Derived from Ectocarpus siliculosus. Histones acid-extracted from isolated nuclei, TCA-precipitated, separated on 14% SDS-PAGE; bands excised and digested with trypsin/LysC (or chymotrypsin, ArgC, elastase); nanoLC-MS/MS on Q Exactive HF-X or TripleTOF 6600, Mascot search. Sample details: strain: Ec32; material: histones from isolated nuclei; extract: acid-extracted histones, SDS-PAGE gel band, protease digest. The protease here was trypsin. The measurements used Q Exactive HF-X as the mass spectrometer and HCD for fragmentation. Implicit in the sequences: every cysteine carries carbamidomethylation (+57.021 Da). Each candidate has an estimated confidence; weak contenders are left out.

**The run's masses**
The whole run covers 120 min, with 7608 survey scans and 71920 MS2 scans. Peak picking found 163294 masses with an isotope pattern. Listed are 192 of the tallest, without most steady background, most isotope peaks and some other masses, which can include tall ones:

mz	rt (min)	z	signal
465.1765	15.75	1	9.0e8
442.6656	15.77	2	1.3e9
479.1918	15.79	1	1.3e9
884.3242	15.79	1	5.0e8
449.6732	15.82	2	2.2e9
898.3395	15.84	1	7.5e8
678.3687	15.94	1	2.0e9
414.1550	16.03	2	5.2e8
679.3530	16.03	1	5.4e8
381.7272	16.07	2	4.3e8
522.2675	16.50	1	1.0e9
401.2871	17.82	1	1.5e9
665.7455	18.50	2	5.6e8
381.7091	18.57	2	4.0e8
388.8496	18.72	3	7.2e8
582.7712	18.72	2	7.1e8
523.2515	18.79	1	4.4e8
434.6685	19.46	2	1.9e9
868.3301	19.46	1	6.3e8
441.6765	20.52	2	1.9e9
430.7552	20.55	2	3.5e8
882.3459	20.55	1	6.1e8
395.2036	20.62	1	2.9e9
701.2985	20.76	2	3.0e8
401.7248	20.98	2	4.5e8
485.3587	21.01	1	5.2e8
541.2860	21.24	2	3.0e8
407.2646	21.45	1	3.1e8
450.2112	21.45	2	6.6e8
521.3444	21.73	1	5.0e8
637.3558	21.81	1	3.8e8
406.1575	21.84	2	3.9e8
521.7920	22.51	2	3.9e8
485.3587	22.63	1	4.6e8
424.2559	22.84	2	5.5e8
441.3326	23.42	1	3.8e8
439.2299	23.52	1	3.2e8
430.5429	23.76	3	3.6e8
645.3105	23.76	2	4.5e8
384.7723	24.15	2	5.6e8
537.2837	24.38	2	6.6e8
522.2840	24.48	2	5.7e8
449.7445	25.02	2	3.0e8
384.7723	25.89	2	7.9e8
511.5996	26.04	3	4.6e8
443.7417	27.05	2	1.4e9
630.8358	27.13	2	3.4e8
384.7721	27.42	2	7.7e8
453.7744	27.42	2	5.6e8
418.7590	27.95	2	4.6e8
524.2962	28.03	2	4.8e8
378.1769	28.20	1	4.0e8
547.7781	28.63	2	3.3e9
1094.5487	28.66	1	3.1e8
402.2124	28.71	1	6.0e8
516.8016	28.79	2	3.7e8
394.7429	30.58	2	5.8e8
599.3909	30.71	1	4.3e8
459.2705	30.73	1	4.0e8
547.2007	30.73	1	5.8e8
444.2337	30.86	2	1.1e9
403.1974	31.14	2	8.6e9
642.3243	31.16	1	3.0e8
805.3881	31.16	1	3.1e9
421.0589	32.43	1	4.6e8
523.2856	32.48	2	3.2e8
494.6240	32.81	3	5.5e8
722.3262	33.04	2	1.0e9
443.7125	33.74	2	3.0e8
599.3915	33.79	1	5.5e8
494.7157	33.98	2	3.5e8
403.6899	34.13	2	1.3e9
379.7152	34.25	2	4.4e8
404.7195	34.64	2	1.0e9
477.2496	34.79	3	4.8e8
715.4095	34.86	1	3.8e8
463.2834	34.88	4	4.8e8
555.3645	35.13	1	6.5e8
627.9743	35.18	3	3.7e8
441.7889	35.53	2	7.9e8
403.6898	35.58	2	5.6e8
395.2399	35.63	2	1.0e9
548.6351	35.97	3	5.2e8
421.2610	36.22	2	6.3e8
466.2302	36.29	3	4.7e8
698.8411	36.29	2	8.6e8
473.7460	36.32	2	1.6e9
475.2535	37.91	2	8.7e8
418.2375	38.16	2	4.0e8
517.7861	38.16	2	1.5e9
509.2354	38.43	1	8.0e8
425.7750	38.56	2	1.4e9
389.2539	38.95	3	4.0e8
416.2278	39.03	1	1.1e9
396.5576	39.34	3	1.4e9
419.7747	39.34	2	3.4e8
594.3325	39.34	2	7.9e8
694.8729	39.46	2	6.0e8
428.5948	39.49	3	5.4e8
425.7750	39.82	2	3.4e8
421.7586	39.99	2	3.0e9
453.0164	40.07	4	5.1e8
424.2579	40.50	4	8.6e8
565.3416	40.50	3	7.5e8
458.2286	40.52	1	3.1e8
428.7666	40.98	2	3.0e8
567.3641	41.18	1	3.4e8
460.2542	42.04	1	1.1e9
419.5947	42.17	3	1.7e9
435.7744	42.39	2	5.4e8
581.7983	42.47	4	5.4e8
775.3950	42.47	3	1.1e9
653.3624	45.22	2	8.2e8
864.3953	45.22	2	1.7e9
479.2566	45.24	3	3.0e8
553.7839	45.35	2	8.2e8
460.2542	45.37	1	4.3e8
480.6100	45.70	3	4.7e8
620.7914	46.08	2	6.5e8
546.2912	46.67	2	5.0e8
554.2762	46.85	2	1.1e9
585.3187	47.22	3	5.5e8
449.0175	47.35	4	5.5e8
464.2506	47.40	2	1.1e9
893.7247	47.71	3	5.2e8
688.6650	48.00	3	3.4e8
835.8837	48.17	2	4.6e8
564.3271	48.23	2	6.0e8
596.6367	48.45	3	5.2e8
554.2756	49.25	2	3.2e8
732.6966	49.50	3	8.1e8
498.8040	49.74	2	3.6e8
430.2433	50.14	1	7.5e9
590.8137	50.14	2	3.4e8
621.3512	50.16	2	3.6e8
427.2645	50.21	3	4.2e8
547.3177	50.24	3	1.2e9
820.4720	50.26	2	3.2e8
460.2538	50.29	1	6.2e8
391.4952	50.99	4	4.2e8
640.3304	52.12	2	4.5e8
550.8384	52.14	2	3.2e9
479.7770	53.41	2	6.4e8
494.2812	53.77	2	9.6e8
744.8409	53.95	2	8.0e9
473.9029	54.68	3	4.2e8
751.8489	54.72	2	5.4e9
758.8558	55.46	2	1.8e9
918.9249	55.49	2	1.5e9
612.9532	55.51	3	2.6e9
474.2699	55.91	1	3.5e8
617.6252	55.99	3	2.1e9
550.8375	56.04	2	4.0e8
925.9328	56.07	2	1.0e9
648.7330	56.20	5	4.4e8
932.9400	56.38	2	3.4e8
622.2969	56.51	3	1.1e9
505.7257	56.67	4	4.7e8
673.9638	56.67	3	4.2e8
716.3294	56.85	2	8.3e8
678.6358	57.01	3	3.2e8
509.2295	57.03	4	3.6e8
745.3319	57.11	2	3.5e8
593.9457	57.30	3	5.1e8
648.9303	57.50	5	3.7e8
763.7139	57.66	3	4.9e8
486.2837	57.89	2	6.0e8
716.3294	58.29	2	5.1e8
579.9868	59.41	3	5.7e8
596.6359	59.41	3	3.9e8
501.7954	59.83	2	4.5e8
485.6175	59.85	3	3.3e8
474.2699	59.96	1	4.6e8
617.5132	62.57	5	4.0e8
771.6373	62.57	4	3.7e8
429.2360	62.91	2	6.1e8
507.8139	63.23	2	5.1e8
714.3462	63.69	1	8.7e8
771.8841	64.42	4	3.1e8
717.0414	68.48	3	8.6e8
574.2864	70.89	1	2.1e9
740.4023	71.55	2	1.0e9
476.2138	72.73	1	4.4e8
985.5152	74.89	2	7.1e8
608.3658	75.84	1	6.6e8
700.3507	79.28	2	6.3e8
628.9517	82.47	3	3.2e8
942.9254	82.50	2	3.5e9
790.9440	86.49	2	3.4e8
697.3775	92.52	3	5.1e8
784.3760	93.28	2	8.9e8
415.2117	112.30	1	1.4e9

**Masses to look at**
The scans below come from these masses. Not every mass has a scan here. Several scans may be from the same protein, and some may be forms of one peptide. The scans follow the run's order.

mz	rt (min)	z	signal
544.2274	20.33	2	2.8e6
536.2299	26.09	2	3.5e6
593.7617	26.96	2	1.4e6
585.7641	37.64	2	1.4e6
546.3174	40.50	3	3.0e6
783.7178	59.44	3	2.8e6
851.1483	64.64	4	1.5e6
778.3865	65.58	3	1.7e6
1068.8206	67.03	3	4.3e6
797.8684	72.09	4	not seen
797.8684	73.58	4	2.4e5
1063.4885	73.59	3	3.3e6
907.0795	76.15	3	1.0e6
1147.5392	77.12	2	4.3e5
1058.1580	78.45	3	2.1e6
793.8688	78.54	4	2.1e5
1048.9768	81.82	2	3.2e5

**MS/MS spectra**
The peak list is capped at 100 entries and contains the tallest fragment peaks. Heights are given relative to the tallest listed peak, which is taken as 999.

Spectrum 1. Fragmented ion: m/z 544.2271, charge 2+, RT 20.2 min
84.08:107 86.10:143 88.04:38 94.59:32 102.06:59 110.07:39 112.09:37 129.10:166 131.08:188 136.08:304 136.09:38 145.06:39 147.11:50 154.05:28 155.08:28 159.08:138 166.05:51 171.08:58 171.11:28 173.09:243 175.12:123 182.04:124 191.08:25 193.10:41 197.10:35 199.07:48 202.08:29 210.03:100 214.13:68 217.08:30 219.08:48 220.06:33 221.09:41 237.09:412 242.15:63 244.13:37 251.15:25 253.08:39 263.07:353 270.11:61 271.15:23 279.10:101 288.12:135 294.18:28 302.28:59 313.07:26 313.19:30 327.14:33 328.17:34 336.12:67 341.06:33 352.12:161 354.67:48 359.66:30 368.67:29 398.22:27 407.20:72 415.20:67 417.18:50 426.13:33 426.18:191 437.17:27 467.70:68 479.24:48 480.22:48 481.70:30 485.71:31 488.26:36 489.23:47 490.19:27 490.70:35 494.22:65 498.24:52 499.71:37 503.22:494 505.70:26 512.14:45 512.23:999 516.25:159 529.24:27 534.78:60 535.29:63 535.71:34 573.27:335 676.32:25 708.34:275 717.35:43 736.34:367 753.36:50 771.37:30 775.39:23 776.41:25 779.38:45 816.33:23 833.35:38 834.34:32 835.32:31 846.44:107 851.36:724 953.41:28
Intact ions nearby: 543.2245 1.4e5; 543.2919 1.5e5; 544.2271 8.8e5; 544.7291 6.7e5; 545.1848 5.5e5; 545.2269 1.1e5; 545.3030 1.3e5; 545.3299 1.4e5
Top hit: GRGGSTGYDM[Oxidation]A
How sure: 0.99
Source protein: Manganese stabilising protein (PsbO, D8LG03)
Peak annotations:
88.04,immonium D
112.09,immonium R-NH3
136.08,immonium Y
173.09,y2-CH4SO
197.10,b2-NH3
202.08,int(GGS)
214.13,b2
219.08,y2-H2O
237.09,y2
271.15,b3
288.12,y3-CH4SO
328.17,b4
336.12,int(GYD)
352.12,y3
359.66,b8-H2O(2+)
368.67,b8(2+)
415.20,b5
417.18,b9-H2O(2+)
426.13,int(YDM[Oxidation])
426.18,b9(2+)
437.17,int(TGYD)
488.26,a6
490.70,b10-H2O(2+)
498.24,b6-H2O
499.71,b10(2+)
512.23,precursor-CH4SO(2+)
516.25,b6
535.71,precursor-NH3(2+)
573.27,b7
708.34,a8
736.34,b8
833.35,b9-H2O
834.34,b9-NH3
851.36,b9

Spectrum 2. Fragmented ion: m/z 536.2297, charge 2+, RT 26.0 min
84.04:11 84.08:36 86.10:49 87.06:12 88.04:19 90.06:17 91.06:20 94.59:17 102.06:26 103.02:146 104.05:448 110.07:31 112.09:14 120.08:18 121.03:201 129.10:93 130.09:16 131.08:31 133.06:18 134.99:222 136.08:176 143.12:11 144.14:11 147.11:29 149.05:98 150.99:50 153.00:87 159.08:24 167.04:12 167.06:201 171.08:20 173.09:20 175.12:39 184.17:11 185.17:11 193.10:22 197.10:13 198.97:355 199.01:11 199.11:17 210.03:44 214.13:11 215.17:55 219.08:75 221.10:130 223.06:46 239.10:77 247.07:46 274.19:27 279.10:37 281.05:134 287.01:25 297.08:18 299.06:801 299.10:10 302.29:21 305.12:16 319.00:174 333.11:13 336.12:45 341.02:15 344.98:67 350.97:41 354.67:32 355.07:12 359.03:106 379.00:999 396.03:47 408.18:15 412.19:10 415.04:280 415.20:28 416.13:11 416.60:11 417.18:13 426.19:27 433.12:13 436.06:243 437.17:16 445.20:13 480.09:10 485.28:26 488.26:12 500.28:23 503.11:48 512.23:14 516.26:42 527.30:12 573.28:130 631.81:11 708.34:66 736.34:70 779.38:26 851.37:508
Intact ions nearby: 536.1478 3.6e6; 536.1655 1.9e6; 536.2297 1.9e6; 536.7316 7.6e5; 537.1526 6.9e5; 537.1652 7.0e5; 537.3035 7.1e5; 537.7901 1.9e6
Relative to scan 1, this peptide measures about 15.99 Da lighter. Shared peaks include scan 1's b2, b5, b6, b7, b8, b9 and b9(2+). Moved by the same mass: that scan's y2 to 221.10, y3 to 336.12.
Top hit: GRGGSTGYDMA
How sure: 0.99
Source protein: Manganese stabilising protein (PsbO, D8LG03)
Peak annotations:
88.04,immonium D
90.06,y1
104.05,immonium M
112.09,immonium R-NH3
136.08,immonium Y
197.10,b2-NH3
214.13,b2
221.10,y2
336.12,y3
415.20,b5
417.18,b9-H2O(2+)
426.19,b9(2+)
437.17,int(TGYD)
488.26,a6
516.26,b6
573.28,b7
708.34,a8
736.34,b8
851.37,b9

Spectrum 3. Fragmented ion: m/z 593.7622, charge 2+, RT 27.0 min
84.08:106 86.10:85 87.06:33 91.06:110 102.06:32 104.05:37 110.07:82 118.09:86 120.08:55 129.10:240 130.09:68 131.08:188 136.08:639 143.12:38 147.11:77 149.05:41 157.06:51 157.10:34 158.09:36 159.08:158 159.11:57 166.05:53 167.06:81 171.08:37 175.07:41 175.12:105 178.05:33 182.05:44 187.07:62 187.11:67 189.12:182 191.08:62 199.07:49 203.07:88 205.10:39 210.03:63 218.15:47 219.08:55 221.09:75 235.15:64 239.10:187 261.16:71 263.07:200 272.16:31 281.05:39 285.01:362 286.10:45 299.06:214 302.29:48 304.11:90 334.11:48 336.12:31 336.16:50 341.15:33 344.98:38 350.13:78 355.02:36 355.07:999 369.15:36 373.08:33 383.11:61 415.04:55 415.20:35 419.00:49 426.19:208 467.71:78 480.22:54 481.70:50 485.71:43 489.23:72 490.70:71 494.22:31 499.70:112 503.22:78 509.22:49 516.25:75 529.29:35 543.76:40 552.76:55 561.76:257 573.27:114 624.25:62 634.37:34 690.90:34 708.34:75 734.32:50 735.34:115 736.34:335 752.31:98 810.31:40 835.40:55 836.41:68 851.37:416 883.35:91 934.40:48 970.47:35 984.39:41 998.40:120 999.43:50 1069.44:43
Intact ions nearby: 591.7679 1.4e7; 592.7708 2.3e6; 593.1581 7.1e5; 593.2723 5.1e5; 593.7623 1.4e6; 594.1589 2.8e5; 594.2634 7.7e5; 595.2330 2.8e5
Compared with scan 1, this peptide measures about 99.07 Da heavier. Recurring here: that scan's b5, b6, b7, b8, b9, b9(2+) and b10(2+). Shifted by that mass: that scan's y2 to 336.16 (y3 here).
Top hit: GRGGSTGYDM[Oxidation]AV
How sure: 0.99
Source protein: Manganese stabilising protein (PsbO, D8LG03)
Peak annotations:
104.05,immonium M
118.09,y1
136.08,immonium Y
189.12,y2
272.16,y3-CH4SO
334.11,int(DM[Oxidation]A)
336.12,int(GYD)
336.16,y3
415.20,b5
426.19,b9(2+)
490.70,b10-H2O(2+)
499.70,b10(2+)
516.25,b6
561.76,precursor-CH4SO(2+)
573.27,b7
708.34,a8
736.34,b8
851.37,b9
934.40,b10-CH4SO
998.40,b10
1069.44,b11

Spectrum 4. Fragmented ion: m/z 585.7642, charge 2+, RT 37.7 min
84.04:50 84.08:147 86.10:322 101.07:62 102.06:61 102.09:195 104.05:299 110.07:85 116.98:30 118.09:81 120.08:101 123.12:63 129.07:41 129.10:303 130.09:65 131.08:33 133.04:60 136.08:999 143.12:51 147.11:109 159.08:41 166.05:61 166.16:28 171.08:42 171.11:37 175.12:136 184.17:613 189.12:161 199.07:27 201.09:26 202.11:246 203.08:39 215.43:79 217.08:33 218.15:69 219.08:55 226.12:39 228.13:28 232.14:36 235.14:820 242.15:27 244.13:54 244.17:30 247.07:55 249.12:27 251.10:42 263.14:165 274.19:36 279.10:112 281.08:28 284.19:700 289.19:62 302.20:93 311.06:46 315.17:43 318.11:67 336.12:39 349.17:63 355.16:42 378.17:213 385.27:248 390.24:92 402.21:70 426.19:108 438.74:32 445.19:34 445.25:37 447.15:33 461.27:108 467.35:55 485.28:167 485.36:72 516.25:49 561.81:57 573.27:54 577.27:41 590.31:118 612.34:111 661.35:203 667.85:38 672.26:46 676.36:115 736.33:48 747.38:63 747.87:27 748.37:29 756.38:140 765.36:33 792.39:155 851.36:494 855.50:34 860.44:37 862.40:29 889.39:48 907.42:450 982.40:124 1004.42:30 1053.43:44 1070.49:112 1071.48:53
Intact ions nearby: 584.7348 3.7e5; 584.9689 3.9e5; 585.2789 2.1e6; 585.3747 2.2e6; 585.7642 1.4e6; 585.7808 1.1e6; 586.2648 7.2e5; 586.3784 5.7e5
Relative to scan 3, the neutral mass is about 16.00 Da lighter. Recurring here: that scan's b6, b7, b8, b9, b9(2+), y1 and y2. Moved by the same mass: that scan's b10 to 982.40, b11 to 1053.43.
Top hit: GRGGSTGYDMAV
How sure: 0.80
Not ruled out: none of these (0.20)
Source protein: Manganese stabilising protein (PsbO, D8LG03), if the peptide is right
Peak annotations:
104.05,immonium M
118.09,y1
136.08,immonium Y
171.11,y2-H2O
189.12,y2
318.11,int(DMA)
336.12,int(GYD)
426.19,b9(2+)
516.25,b6
573.27,b7
736.33,b8
851.36,b9
982.40,b10
1053.43,b11

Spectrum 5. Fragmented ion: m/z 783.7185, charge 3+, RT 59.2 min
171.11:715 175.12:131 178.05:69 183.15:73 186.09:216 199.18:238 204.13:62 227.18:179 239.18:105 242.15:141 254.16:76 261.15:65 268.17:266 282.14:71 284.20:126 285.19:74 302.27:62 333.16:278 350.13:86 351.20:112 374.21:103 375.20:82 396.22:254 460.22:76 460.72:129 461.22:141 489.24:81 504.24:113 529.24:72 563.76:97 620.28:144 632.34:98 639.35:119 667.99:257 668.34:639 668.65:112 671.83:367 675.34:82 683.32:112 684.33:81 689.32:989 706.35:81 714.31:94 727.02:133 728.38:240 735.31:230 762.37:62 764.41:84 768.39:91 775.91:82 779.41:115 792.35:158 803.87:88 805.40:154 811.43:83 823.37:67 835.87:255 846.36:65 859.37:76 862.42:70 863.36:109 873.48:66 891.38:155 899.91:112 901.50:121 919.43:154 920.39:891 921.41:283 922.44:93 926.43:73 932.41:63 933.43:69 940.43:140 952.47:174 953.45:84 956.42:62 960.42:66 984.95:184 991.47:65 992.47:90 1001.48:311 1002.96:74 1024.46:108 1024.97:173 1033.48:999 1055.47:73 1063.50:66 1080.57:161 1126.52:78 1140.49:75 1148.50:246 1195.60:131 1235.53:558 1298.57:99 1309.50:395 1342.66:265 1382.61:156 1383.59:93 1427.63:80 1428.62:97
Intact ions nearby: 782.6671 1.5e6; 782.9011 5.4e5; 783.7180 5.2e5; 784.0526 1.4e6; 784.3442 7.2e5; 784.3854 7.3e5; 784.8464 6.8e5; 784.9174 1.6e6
Top hit: VALPGLQSGVEGDAEM[Oxidation]FKENNK
How sure: 0.99
Source protein: Manganese stabilising protein (PsbO, D8LG03)
Peak annotations:
171.11,b2
261.15,y2
268.17,int(LPG)
284.20,b3
375.20,y3
396.22,int(PGLQ)
504.24,y4
563.76,y9(2+)
632.34,y5
689.32,y19(3+)
714.31,y12(2+)
727.02,y20(3+)
762.37,y6-NH3
779.41,y6
792.35,y14(2+)
803.87,y15-CH4SO(2+)
835.87,y15(2+)
891.38,y16-NH3(2+)
899.91,y16(2+)
926.43,y7
984.95,y18(2+)
1001.48,y19-CH4SO(2+)
1024.46,y19-H2O(2+)
1024.97,y19-NH3(2+)
1033.48,y19(2+)
1055.47,y8
1126.52,y9
1298.57,y11
1427.63,y12
1428.62,y12+i

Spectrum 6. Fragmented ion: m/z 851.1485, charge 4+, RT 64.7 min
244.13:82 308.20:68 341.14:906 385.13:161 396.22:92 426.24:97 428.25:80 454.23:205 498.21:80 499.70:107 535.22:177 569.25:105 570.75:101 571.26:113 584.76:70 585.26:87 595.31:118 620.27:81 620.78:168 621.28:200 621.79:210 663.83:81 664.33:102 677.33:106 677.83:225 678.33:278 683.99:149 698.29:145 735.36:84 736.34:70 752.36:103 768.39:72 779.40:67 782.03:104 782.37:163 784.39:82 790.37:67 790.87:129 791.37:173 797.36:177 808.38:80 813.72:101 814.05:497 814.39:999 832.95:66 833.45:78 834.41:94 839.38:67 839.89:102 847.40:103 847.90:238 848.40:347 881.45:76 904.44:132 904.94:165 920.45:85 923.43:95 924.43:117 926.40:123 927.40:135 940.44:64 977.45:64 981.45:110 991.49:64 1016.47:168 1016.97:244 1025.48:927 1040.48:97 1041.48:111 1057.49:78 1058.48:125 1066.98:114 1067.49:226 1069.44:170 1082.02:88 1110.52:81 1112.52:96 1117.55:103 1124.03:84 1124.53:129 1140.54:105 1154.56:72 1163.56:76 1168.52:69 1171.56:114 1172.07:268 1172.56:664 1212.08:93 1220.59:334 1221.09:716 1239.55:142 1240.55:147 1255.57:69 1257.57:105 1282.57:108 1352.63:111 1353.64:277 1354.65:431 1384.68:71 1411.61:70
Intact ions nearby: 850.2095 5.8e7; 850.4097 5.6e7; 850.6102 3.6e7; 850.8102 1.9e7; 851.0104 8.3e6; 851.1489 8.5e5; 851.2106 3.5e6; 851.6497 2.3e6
Compared with scan 3, this peptide measures about 2215.06 Da heavier. Recurring here: that scan's b8, b10(2+) and b11.
Top hit: GRGGSTGYDM[Oxidation]AVALPGLQSGVEGDAEMFKENNK
How sure: 0.90
Source protein: Manganese stabilising protein (PsbO, D8LG03)
Peak annotations:
244.13,y2-NH3
499.70,b10(2+)
535.22,b11(2+)
584.76,b12(2+)
620.27,b13(2+)
683.99,y19(3+)
736.34,b8
779.40,y6
1016.47,y19-H2O(2+)
1016.97,y19-NH3(2+)
1025.48,y19(2+)
1069.44,b11
1082.02,y20(2+)
1110.52,y9
1117.55,y21(2+)
1239.55,b13
1240.55,b13+i
1282.57,y11
1352.63,b14
1411.61,y12
Probably mixed in: SHCIAEVEKDAIPENLPPLTADFAEDKDVCKNYQEAK [z=5] - b3 385.13, b4 498.21, b5 569.25, b6 698.29, y6 752.36, b7 797.36, b8 926.40, y8 1040.48, b12 1353.64

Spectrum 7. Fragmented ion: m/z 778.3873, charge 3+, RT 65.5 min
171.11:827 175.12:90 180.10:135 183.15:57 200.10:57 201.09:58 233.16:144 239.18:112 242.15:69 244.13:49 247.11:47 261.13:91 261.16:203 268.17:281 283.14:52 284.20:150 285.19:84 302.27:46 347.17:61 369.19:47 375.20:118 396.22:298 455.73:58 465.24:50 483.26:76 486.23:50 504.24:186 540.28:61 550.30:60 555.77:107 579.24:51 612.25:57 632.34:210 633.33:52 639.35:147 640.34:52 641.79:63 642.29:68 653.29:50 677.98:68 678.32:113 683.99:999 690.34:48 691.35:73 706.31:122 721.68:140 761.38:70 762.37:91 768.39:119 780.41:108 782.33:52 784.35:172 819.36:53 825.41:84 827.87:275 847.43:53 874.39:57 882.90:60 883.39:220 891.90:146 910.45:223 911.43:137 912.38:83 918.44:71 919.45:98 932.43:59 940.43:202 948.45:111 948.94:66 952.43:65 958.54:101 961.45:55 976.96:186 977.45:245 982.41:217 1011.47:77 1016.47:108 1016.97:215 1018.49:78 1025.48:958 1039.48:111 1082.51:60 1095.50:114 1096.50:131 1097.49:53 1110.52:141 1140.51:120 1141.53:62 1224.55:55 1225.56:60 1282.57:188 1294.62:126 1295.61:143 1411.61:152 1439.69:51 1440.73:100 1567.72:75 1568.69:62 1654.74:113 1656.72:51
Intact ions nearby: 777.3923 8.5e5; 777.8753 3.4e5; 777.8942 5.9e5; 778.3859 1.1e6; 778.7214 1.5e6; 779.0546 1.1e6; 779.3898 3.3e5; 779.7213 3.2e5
Compared with scan 5, the neutral mass is about 15.99 Da lighter. Shared peaks include scan 5's b2, b3, y2, y3, y4 and y5. Moved by the same mass, divided by the ion's charge: scan 5's y7 to 910.45, y8 to 1039.48, y9 to 1110.52, y9(2+) to 555.77, y11 to 1282.57.
Top hit: VALPGLQSGVEGDAEMFKENNK
How sure: 0.99
Source protein: Manganese stabilising protein (PsbO, D8LG03)
Peak annotations:
171.11,b2
201.09,int(AE)
242.15,int(LQ)
244.13,y2-NH3
261.16,y2
268.17,int(LPG)
284.20,b3
375.20,y3
396.22,int(PGLQ)
455.73,y7(2+)
483.26,int(PGLQS)
486.23,y4-H2O
504.24,y4
540.28,int(PGLQSG)
555.77,y9(2+)
632.34,y5
641.79,y11(2+)
642.29,y11(2+)+i
683.99,y19(3+)
706.31,y12(2+)
721.68,y20(3+)
762.37,y6-NH3
784.35,y14(2+)
819.36,y15-NH3(2+)
827.87,y15(2+)
882.90,y16-H2O(2+)
883.39,y16-NH3(2+)
891.90,y16(2+)
910.45,y7
948.45,y17(2+)
976.96,y18(2+)
977.45,y18(2+)+i
1016.47,y19-H2O(2+)
1016.97,y19-NH3(2+)
1025.48,y19(2+)
1039.48,y8
1110.52,y9
1225.56,y10
1282.57,y11
1411.61,y12
1567.72,y14
1654.74,y15

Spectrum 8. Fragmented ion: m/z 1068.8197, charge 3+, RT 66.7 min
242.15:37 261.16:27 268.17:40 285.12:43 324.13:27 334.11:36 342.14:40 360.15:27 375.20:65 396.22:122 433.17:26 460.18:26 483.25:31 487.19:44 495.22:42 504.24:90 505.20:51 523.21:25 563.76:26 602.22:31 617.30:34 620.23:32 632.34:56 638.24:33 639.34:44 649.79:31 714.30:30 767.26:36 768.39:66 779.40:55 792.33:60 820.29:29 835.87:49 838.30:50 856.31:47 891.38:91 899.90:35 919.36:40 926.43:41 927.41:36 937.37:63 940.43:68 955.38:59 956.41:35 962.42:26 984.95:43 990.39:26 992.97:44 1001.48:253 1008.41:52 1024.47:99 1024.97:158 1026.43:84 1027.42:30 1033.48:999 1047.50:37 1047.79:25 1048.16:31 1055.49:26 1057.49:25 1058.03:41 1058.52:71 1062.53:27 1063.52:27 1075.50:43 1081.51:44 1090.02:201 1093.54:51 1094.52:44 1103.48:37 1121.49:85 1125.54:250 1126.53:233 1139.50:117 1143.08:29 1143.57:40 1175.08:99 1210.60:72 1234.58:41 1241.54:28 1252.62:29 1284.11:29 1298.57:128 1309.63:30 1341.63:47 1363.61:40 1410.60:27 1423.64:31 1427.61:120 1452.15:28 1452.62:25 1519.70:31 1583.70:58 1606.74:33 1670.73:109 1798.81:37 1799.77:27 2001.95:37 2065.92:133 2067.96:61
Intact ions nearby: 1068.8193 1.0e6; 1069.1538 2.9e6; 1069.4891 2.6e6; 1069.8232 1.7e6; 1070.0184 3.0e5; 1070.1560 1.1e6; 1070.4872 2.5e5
Compared with scan 5, this peptide measures about 855.30 Da heavier. Recurring here: that scan's y9(2+), y11, y12, y12(2+), y15(2+), y16(2+), y18(2+) and y19(2+). Shifted by that mass: scan 5's b2 to 1026.43 (b11 here), b3 to 1139.50 (b12 here).
Top hit: GGSTGYDM[Oxidation]AVALPGLQSGVEGDAEM[Oxidation]FKENNK
How sure: 0.99
Source protein: Manganese stabilising protein (PsbO, D8LG03)
Peak annotations:
242.15,int(LQ)
261.16,y2
268.17,int(LPG)
285.12,b4-H2O
334.11,int(DM[Oxidation]A)
342.14,b5-H2O
360.15,b5
375.20,y3
396.22,int(PGLQ)
433.17,int(DM[Oxidation]AV)
483.25,int(PGLQS)
495.22,a6
504.24,y4
505.20,b6-H2O
523.21,b6
563.76,y9(2+)
620.23,b7-H2O
632.34,y5
638.24,b7
649.79,y11(2+)
714.30,y12(2+)
767.26,b8-H2O
779.40,y6
835.87,y15(2+)
838.30,b9-H2O
856.31,b9
891.38,y16-NH3(2+)
899.90,y16(2+)
926.43,y7
937.37,b10-H2O
955.38,b10
962.42,b11-CH4SO
984.95,y18(2+)
1001.48,y19-CH4SO(2+)
1008.41,b11-H2O
1024.47,y19-H2O(2+)
1024.97,y19-NH3(2+)
1026.43,b11
1033.48,y19(2+)
1055.49,y8
1075.50,b12-CH4SO
1081.51,y20-NH3(2+)
1090.02,y20(2+)
1093.54,y21-CH4SO(2+)
1121.49,b12-H2O
1125.54,y21(2+)
1126.53,y9
1139.50,b12
1175.08,y22(2+)
1210.60,y23(2+)
1234.58,y11-CH4SO
1241.54,y10
1284.11,y24(2+)
1298.57,y11
1309.63,y25-CH4SO(2+)
1341.63,y25(2+)
1363.61,y12-CH4SO
1410.60,y12-NH3
1427.61,y12
1519.70,y14-CH4SO
1583.70,y14
1606.74,y15-CH4SO
1670.73,y15
1798.81,y16
2001.95,y19-CH4SO

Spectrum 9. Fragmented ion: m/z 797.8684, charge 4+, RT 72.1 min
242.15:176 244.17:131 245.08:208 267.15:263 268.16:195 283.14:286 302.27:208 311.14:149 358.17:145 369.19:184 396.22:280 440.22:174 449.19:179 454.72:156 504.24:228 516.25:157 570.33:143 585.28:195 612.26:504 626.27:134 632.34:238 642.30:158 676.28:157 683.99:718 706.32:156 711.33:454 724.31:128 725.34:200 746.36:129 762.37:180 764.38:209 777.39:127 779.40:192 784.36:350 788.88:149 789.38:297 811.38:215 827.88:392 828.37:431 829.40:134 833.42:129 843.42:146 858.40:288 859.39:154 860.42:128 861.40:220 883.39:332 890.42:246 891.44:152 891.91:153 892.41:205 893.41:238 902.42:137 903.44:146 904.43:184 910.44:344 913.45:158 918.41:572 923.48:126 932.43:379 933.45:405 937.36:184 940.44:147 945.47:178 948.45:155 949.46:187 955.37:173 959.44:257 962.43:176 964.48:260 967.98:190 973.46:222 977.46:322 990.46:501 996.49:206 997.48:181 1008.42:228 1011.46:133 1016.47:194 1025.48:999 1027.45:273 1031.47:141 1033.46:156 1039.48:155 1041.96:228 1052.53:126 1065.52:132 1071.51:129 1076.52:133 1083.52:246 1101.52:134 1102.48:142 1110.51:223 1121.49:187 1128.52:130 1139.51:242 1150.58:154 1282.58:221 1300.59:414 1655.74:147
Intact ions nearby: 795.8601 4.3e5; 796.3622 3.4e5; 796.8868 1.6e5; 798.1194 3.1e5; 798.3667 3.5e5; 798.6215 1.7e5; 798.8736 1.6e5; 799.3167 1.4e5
Compared with scan 8, this peptide measures about 15.99 Da lighter. The peaks in common include that scan's b10, b12, y4, y5 and y6. Moved by the same mass, divided by the ion's charge: that scan's y7 to 910.44, y8 to 1039.48, y9 to 1110.51, y11 to 1282.58, y12(2+) to 706.32.
Top hit: GGSTGYDM[Oxidation]AVALPGLQSGVEGDAEMFKENNK
How sure: 0.90
Source protein: Manganese stabilising protein (PsbO, D8LG03)
Peak annotations:
242.15,int(AVA)
268.16,int(LPG)
358.17,y3-NH3
396.22,int(PGLQ)
504.24,y4
632.34,y5
683.99,y19(3+)
706.32,y12(2+)
762.37,y6-NH3
779.40,y6
784.36,y14(2+)
827.88,y15(2+)
883.39,y16-NH3(2+)
891.91,y16(2+)
892.41,y16(2+)+i
893.41,y7-NH3
910.44,y7
937.36,b10-H2O
948.45,y17(2+)
955.37,b10
1008.42,b11-H2O
1016.47,y19-H2O(2+)
1025.48,y19(2+)
1039.48,y8
1110.51,y9
1121.49,b12-H2O
1139.51,b12
1282.58,y11

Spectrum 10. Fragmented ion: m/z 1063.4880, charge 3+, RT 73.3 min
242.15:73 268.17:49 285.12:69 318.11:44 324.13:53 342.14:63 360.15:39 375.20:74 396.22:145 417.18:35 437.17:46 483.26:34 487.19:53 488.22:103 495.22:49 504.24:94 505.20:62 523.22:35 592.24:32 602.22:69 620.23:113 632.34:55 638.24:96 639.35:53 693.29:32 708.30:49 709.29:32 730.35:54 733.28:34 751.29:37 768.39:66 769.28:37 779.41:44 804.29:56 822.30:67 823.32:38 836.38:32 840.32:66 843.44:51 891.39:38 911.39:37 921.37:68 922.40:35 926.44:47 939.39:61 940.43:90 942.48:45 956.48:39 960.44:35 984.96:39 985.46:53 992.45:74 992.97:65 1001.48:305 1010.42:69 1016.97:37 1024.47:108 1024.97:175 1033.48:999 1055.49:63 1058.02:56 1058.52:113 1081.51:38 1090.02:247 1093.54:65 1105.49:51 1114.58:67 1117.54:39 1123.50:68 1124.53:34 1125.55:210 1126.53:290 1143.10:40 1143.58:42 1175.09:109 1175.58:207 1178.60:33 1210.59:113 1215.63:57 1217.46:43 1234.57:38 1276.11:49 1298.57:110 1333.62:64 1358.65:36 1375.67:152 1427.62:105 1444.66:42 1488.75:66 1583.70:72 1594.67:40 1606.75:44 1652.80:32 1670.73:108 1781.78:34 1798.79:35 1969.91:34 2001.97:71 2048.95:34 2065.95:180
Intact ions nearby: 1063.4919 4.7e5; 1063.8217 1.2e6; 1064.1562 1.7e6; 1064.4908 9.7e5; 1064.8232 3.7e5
The same neutral mass as scan 9, at another charge. A modification may sit on another residue here, which would move the fragments between the two sites. The peaks in common include scan 9's y4, y5 and y6.
Top hit: GGSTGYDMAVALPGLQSGVEGDAEM[Oxidation]FKENNK
How sure: 0.99
Source protein: Manganese stabilising protein (PsbO, D8LG03)
Peak annotations:
242.15,int(LQ)
268.17,int(LPG)
285.12,b4-H2O
318.11,int(DMA)
342.14,b5-H2O
360.15,b5
375.20,y3
396.22,int(PGLQ)
417.18,int(DMAV)
437.17,int(TGYD)
483.26,int(PGLQS)
495.22,a6
504.24,y4
505.20,b6-H2O
523.22,b6
620.23,b7-H2O
632.34,y5
638.24,b7
769.28,b8
779.41,y6
822.30,b9-H2O
840.32,b9
891.39,y16-NH3(2+)
921.37,b10-H2O
926.44,y7
939.39,b10
984.96,y18(2+)
1001.48,y19-CH4SO(2+)
1010.42,b11
1024.47,y19-H2O(2+)
1024.97,y19-NH3(2+)
1033.48,y19(2+)
1055.49,y8
1058.02,y20-CH4SO(2+)
1058.52,y20-CH4SO(2+)+i
1081.51,y20-NH3(2+)
1090.02,y20(2+)
1093.54,y21-CH4SO(2+)
1105.49,b12-H2O
1123.50,b12
1125.55,y21(2+)
1126.53,y9
1175.09,y22(2+)
1178.60,y23-CH4SO(2+)
1210.59,y23(2+)
1234.57,y11-CH4SO
1276.11,y24(2+)
1298.57,y11
1333.62,y25(2+)
1427.62,y12
1583.70,y14
1606.75,y15-CH4SO
1670.73,y15
1781.78,y16-NH3
1798.79,y16
2048.95,y19-NH3
2065.95,y19

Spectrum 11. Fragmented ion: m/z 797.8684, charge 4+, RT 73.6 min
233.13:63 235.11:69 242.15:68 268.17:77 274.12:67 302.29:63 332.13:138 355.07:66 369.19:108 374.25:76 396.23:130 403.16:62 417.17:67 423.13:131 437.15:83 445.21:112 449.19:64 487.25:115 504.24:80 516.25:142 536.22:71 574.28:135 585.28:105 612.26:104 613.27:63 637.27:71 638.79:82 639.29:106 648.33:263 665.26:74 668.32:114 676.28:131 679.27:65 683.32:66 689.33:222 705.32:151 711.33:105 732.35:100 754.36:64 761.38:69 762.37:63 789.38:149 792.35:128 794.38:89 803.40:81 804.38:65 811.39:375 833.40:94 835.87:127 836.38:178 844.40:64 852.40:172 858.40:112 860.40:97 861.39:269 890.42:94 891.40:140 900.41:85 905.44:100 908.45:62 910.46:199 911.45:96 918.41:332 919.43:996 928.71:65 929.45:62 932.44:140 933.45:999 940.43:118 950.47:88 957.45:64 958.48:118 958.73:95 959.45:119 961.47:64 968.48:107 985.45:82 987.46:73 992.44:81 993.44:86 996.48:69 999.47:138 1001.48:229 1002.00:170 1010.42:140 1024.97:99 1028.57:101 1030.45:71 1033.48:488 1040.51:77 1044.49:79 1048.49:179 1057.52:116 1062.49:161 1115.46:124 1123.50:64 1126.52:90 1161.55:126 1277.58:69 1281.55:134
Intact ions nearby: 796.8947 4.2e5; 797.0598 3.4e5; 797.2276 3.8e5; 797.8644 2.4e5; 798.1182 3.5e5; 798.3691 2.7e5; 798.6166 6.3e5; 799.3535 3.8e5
The same neutral mass as scan 10, in a different charge state and at about the same time. Shared peaks include scan 10's b11, b12, y4, y9 and y19(2+).
Top hit: GGSTGYDMAVALPGLQSGVEGDAEM[Oxidation]FKENNK
How sure: 0.90
Source protein: Manganese stabilising protein (PsbO, D8LG03)
Peak annotations:
504.24,y4
689.33,y19(3+)
761.38,y6-H2O
762.37,y6-NH3
792.35,y14(2+)
835.87,y15(2+)
891.40,y16-NH3(2+)
908.45,y7-H2O
996.48,y28(3+)
1001.48,y19-CH4SO(2+)
1010.42,b11
1024.97,y19-NH3(2+)
1033.48,y19(2+)
1044.49,y30(3+)
1123.50,b12
1126.52,y9
1277.58,b14
1281.55,y11-NH3

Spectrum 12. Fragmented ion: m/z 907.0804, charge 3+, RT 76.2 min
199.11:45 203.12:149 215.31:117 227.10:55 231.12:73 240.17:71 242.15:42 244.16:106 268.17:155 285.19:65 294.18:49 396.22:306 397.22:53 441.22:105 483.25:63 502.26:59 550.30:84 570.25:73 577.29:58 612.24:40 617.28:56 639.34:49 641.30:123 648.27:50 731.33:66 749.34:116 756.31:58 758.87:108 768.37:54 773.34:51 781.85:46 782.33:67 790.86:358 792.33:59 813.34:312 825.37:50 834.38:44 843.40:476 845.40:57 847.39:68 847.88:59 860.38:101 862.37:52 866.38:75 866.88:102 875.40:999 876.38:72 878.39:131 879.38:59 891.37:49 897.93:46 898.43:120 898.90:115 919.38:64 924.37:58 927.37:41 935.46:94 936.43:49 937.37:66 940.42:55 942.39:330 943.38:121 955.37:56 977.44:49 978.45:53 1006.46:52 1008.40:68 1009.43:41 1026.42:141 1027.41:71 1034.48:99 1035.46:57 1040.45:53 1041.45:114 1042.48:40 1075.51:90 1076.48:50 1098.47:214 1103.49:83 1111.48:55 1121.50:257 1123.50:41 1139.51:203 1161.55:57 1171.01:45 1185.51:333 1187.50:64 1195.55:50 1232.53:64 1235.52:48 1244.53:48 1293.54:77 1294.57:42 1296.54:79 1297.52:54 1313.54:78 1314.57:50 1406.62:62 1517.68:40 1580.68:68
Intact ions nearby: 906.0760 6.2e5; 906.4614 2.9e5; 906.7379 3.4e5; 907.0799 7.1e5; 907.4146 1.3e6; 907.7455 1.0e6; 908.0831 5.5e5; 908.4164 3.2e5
Against scan 9, this peptide measures about 469.23 Da lighter. Recurring here: scan 9's b10 and b12. Shifted by that mass, divided by the ion's charge: scan 9's y7 to 441.22 (y3 here), y8 to 570.25 (y4 here), y9 to 641.30 (y5 here), y11 to 813.34 (y7 here), y19(2+) to 790.86 (y15(2+) here).
Top hit: GGSTGYDM[Oxidation]AVALPGLQSGVEGDAEM[Oxidation]FK
How sure: 0.99
Source protein: Manganese stabilising protein (PsbO, D8LG03)
Peak annotations:
242.15,int(AVA)
268.17,int(LPG)
294.18,y2
396.22,int(PGLQ)
441.22,y3
483.25,int(PGLQS)
570.25,y4
641.30,y5
648.27,y12-H2O(2+)
749.34,y7-CH4SO
756.31,y6
758.87,y15-CH4SO(2+)
781.85,y15-H2O(2+)
790.86,y15(2+)
813.34,y7
878.39,y8-CH4SO
924.37,y8-H2O
937.37,b10-H2O
942.39,y8
955.37,b10
1008.40,b11-H2O
1026.42,b11
1034.48,y10-CH4SO
1041.45,y9
1075.51,b12-CH4SO
1098.47,y10
1121.50,b12-H2O
1139.51,b12
1185.51,y11
1294.57,y25-NH3(2+)
1296.54,y12-NH3
1517.68,b16-NH3

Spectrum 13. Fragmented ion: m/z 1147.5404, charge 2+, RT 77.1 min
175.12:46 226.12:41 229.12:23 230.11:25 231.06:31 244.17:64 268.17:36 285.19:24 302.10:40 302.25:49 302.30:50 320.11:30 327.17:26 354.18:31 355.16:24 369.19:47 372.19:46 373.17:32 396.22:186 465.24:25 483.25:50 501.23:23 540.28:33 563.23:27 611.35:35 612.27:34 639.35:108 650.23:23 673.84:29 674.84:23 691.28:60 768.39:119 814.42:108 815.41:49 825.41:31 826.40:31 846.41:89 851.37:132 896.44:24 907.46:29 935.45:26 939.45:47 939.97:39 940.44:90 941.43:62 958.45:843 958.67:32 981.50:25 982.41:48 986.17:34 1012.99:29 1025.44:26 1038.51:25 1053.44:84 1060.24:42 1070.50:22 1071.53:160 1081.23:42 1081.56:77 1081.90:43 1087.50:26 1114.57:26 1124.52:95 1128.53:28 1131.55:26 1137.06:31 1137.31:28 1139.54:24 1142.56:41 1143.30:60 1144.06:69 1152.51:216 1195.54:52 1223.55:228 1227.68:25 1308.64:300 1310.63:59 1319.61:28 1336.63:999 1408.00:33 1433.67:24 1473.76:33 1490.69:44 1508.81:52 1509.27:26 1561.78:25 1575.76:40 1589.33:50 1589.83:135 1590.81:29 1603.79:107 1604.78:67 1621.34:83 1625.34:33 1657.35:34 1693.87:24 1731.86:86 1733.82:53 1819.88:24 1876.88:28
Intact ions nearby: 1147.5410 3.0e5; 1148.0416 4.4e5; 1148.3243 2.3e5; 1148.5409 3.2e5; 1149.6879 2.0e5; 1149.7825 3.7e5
Top hit: GRGGSTGYDMAVALPGLQSGVEGD
How sure: 0.90
Source protein: Manganese stabilising protein (PsbO, D8LG03)
Peak annotations:
229.12,int(VE)
268.17,int(LPG)
302.10,y3-H2O
320.11,y3
372.19,int(QSGV)
373.17,int(SGVE)
396.22,int(PGLQ)
483.25,int(PGLQS)
540.28,int(PGLQSG)
563.23,y6
612.27,b13(2+)
691.28,y7
851.37,b9
940.44,y10-H2O
941.43,y10-NH3
958.45,y10
982.41,b10
1053.44,b11
1071.53,y11
1142.56,y12
1152.51,b12
1223.55,b13
1308.64,a14
1319.61,b14-NH3
1336.63,b14
1433.67,b15
1490.69,b16
1603.79,b17
1731.86,b18

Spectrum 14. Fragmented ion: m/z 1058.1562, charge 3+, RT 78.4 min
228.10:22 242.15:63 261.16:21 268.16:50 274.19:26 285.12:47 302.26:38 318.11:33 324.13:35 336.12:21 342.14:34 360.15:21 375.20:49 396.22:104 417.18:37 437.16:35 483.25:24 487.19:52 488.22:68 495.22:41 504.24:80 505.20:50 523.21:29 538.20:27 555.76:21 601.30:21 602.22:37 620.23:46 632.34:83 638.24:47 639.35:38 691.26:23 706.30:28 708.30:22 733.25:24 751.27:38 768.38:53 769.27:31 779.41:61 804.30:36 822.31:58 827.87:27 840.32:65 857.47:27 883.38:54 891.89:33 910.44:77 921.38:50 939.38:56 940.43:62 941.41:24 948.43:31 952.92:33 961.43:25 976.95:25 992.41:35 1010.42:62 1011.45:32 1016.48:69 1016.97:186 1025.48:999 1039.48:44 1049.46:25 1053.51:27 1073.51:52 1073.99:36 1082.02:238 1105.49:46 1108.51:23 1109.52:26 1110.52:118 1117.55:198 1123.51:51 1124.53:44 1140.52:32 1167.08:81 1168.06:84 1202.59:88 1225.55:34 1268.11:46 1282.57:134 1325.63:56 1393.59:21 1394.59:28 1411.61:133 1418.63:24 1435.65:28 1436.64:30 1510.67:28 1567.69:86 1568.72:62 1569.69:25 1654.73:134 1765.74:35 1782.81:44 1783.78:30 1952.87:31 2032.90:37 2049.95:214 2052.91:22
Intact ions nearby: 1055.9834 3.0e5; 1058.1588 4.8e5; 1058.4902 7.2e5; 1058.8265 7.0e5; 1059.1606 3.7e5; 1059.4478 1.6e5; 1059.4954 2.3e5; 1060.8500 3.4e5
Compared with scan 10, the neutral mass is about 16.00 Da lighter. The peaks in common include scan 10's b9, b10, b11, b12, y3, y4, y5 and y6. Moved by the same mass: that scan's y7 to 910.44, y8 to 1039.48, y9 to 1110.52, y11 to 1282.57, y12 to 1411.61.
Top hit: GGSTGYDMAVALPGLQSGVEGDAEMFKENNK
How sure: 0.99
Source protein: Manganese stabilising protein (PsbO, D8LG03)
Peak annotations:
242.15,int(LQ)
261.16,y2
268.16,int(LPG)
285.12,b4-H2O
318.11,int(DMA)
336.12,int(GYD)
342.14,b5-H2O
360.15,b5
375.20,y3
396.22,int(PGLQ)
417.18,int(DMAV)
437.16,int(TGYD)
483.25,int(PGLQS)
495.22,a6
504.24,y4
505.20,b6-H2O
523.21,b6
555.76,y9(2+)
620.23,b7-H2O
632.34,y5
638.24,b7
706.30,y12(2+)
751.27,b8-H2O
769.27,b8
779.41,y6
822.31,b9-H2O
827.87,y15(2+)
840.32,b9
883.38,y16-NH3(2+)
891.89,y16(2+)
910.44,y7
921.38,b10-H2O
939.38,b10
948.43,y17(2+)
976.95,y18(2+)
992.41,b11-H2O
1010.42,b11
1016.48,y19-H2O(2+)
1016.97,y19-NH3(2+)
1025.48,y19(2+)
1039.48,y8
1073.51,y20-NH3(2+)
1082.02,y20(2+)
1105.49,b12-H2O
1110.52,y9
1117.55,y21(2+)
1123.51,b12
1167.08,y22(2+)
1202.59,y23(2+)
1225.55,y10
1268.11,y24(2+)
1282.57,y11
1325.63,y25(2+)
1393.59,y12-H2O
1394.59,y12-NH3
1411.61,y12
1435.65,y27(2+)
1510.67,y13
1567.69,y14
1654.73,y15
1765.74,y16-NH3
1782.81,y16
1952.87,y18
2032.90,y19-NH3
2049.95,y19

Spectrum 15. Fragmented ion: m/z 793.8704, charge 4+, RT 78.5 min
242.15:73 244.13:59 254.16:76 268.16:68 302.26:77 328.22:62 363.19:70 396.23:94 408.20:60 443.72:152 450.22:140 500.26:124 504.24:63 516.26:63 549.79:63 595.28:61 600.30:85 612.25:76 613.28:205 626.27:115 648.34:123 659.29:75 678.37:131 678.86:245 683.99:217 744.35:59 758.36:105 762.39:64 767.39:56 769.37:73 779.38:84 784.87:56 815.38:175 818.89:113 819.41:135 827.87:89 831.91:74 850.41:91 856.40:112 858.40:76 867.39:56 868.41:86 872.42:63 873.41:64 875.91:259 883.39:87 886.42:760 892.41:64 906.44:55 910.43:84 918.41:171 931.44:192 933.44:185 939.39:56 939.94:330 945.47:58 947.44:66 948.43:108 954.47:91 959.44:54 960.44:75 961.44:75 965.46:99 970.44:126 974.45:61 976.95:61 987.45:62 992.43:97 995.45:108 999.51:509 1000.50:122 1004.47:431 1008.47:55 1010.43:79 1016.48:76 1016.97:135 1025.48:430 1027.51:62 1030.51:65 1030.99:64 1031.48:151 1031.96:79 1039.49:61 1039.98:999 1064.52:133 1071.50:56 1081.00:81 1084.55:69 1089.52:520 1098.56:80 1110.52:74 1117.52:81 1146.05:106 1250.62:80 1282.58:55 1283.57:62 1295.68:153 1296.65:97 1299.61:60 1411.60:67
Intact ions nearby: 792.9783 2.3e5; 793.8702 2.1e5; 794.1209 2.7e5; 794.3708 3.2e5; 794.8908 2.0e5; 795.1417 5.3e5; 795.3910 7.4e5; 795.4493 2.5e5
The same neutral mass as scan 14, in a different charge state and at about the same time. Recurring here: scan 14's y8, y9, y11, y12, y15(2+), y17(2+), y18(2+) and y19(2+).
Top hit: GGSTGYDMAVALPGLQSGVEGDAEMFKENNK
How sure: 0.90
Source protein: Manganese stabilising protein (PsbO, D8LG03)
Peak annotations:
244.13,y2-NH3
504.24,y4
613.28,y10(2+)
683.99,y19(3+)
762.39,y6-NH3
827.87,y15(2+)
883.39,y16-NH3(2+)
910.43,y7
939.39,b10
939.94,y17-NH3(2+)
948.43,y17(2+)
976.95,y18(2+)
992.43,b11-H2O
1010.43,b11
1016.48,y19-H2O(2+)
1016.97,y19-NH3(2+)
1025.48,y19(2+)
1039.49,y8
1110.52,y9
1282.58,y11
1411.60,y12

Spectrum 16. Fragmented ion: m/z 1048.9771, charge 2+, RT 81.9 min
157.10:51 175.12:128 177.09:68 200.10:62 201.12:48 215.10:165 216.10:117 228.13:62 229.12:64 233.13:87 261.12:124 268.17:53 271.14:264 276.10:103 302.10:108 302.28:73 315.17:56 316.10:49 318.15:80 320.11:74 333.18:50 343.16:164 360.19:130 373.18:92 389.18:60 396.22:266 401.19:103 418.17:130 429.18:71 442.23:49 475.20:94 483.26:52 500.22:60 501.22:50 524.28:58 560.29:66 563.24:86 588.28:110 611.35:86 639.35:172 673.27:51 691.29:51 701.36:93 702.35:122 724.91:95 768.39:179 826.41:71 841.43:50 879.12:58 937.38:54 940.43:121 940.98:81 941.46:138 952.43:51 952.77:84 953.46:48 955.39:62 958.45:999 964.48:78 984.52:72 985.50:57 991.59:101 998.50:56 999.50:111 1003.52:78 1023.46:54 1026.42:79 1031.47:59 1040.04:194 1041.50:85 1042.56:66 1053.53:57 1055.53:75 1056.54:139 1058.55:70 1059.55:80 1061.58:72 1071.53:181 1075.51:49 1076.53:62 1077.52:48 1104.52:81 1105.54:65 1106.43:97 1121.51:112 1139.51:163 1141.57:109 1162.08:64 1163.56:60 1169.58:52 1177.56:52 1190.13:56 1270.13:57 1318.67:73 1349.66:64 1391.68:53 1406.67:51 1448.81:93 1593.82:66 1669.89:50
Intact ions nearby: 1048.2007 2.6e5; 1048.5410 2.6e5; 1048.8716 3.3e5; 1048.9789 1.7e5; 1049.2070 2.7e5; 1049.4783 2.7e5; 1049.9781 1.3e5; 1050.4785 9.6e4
Relative to scan 12, the neutral mass is about 622.28 Da lighter. The peaks in common include that scan's b11 and b12. Shifted by that mass: that scan's y8 to 320.11 (y3 here), y11 to 563.24 (y6 here).
Top hit: GGSTGYDM[Oxidation]AVALPGLQSGVEGD
How sure: 0.85
Not ruled out: none of these (0.15)
Source protein: Manganese stabilising protein (PsbO, D8LG03)
Peak annotations:
268.17,int(LPG)
302.10,y3-H2O
318.15,int(M[Oxidation]AV)
320.11,y3
343.16,int(GVEG)
389.18,int(M[Oxidation]AVA)
396.22,int(PGLQ)
483.26,int(PGLQS)
563.24,y6
673.27,y7-H2O
691.29,y7
937.38,b10-H2O
940.43,y10-H2O
955.39,b10
958.45,y10
1026.42,b11
1053.53,y11-H2O
1071.53,y11
1075.51,b12-CH4SO
1121.51,b12-H2O
1139.51,b12
1406.67,b15

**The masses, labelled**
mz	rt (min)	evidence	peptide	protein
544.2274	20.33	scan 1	GRGGSTGYDM[Oxidation]A	PsbO
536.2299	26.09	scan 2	GRGGSTGYDMA	PsbO
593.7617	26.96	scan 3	GRGGSTGYDM[Oxidation]AV	PsbO
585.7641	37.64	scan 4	GRGGSTGYDMAV (uncertain)	PsbO, if the peptide is right
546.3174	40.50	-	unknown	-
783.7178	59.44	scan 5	VALPGLQSGVEGDAEM[Oxidation]FKENNK	PsbO
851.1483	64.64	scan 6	GRGGSTGYDM[Oxidation]AVALPGLQSGVEGDAEMFKENNK	PsbO
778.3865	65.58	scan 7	VALPGLQSGVEGDAEMFKENNK	PsbO
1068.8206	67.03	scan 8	GGSTGYDM[Oxidation]AVALPGLQSGVEGDAEM[Oxidation]FKENNK	PsbO
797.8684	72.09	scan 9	GGSTGYDM[Oxidation]AVALPGLQSGVEGDAEMFKENNK	PsbO
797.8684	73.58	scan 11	GGSTGYDMAVALPGLQSGVEGDAEM[Oxidation]FKENNK	PsbO
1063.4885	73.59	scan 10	GGSTGYDMAVALPGLQSGVEGDAEM[Oxidation]FKENNK	PsbO
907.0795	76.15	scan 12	GGSTGYDM[Oxidation]AVALPGLQSGVEGDAEM[Oxidation]FK	PsbO
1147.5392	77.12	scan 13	GRGGSTGYDMAVALPGLQSGVEGD	PsbO
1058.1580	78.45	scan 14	GGSTGYDMAVALPGLQSGVEGDAEMFKENNK	PsbO
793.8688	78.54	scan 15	GGSTGYDMAVALPGLQSGVEGDAEMFKENNK	PsbO
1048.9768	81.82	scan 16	GGSTGYDM[Oxidation]AVALPGLQSGVEGD	PsbO

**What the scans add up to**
- Scans 1, 2, 3, 5, 6, 7, 8, 9, 10, 11, 12, 13, 14, 15 and 16: 8 peptides of Manganese stabilising protein (PsbO, D8LG03). These scans cover residues 237-269 of its 325 residues. Scan 4 may belong here too.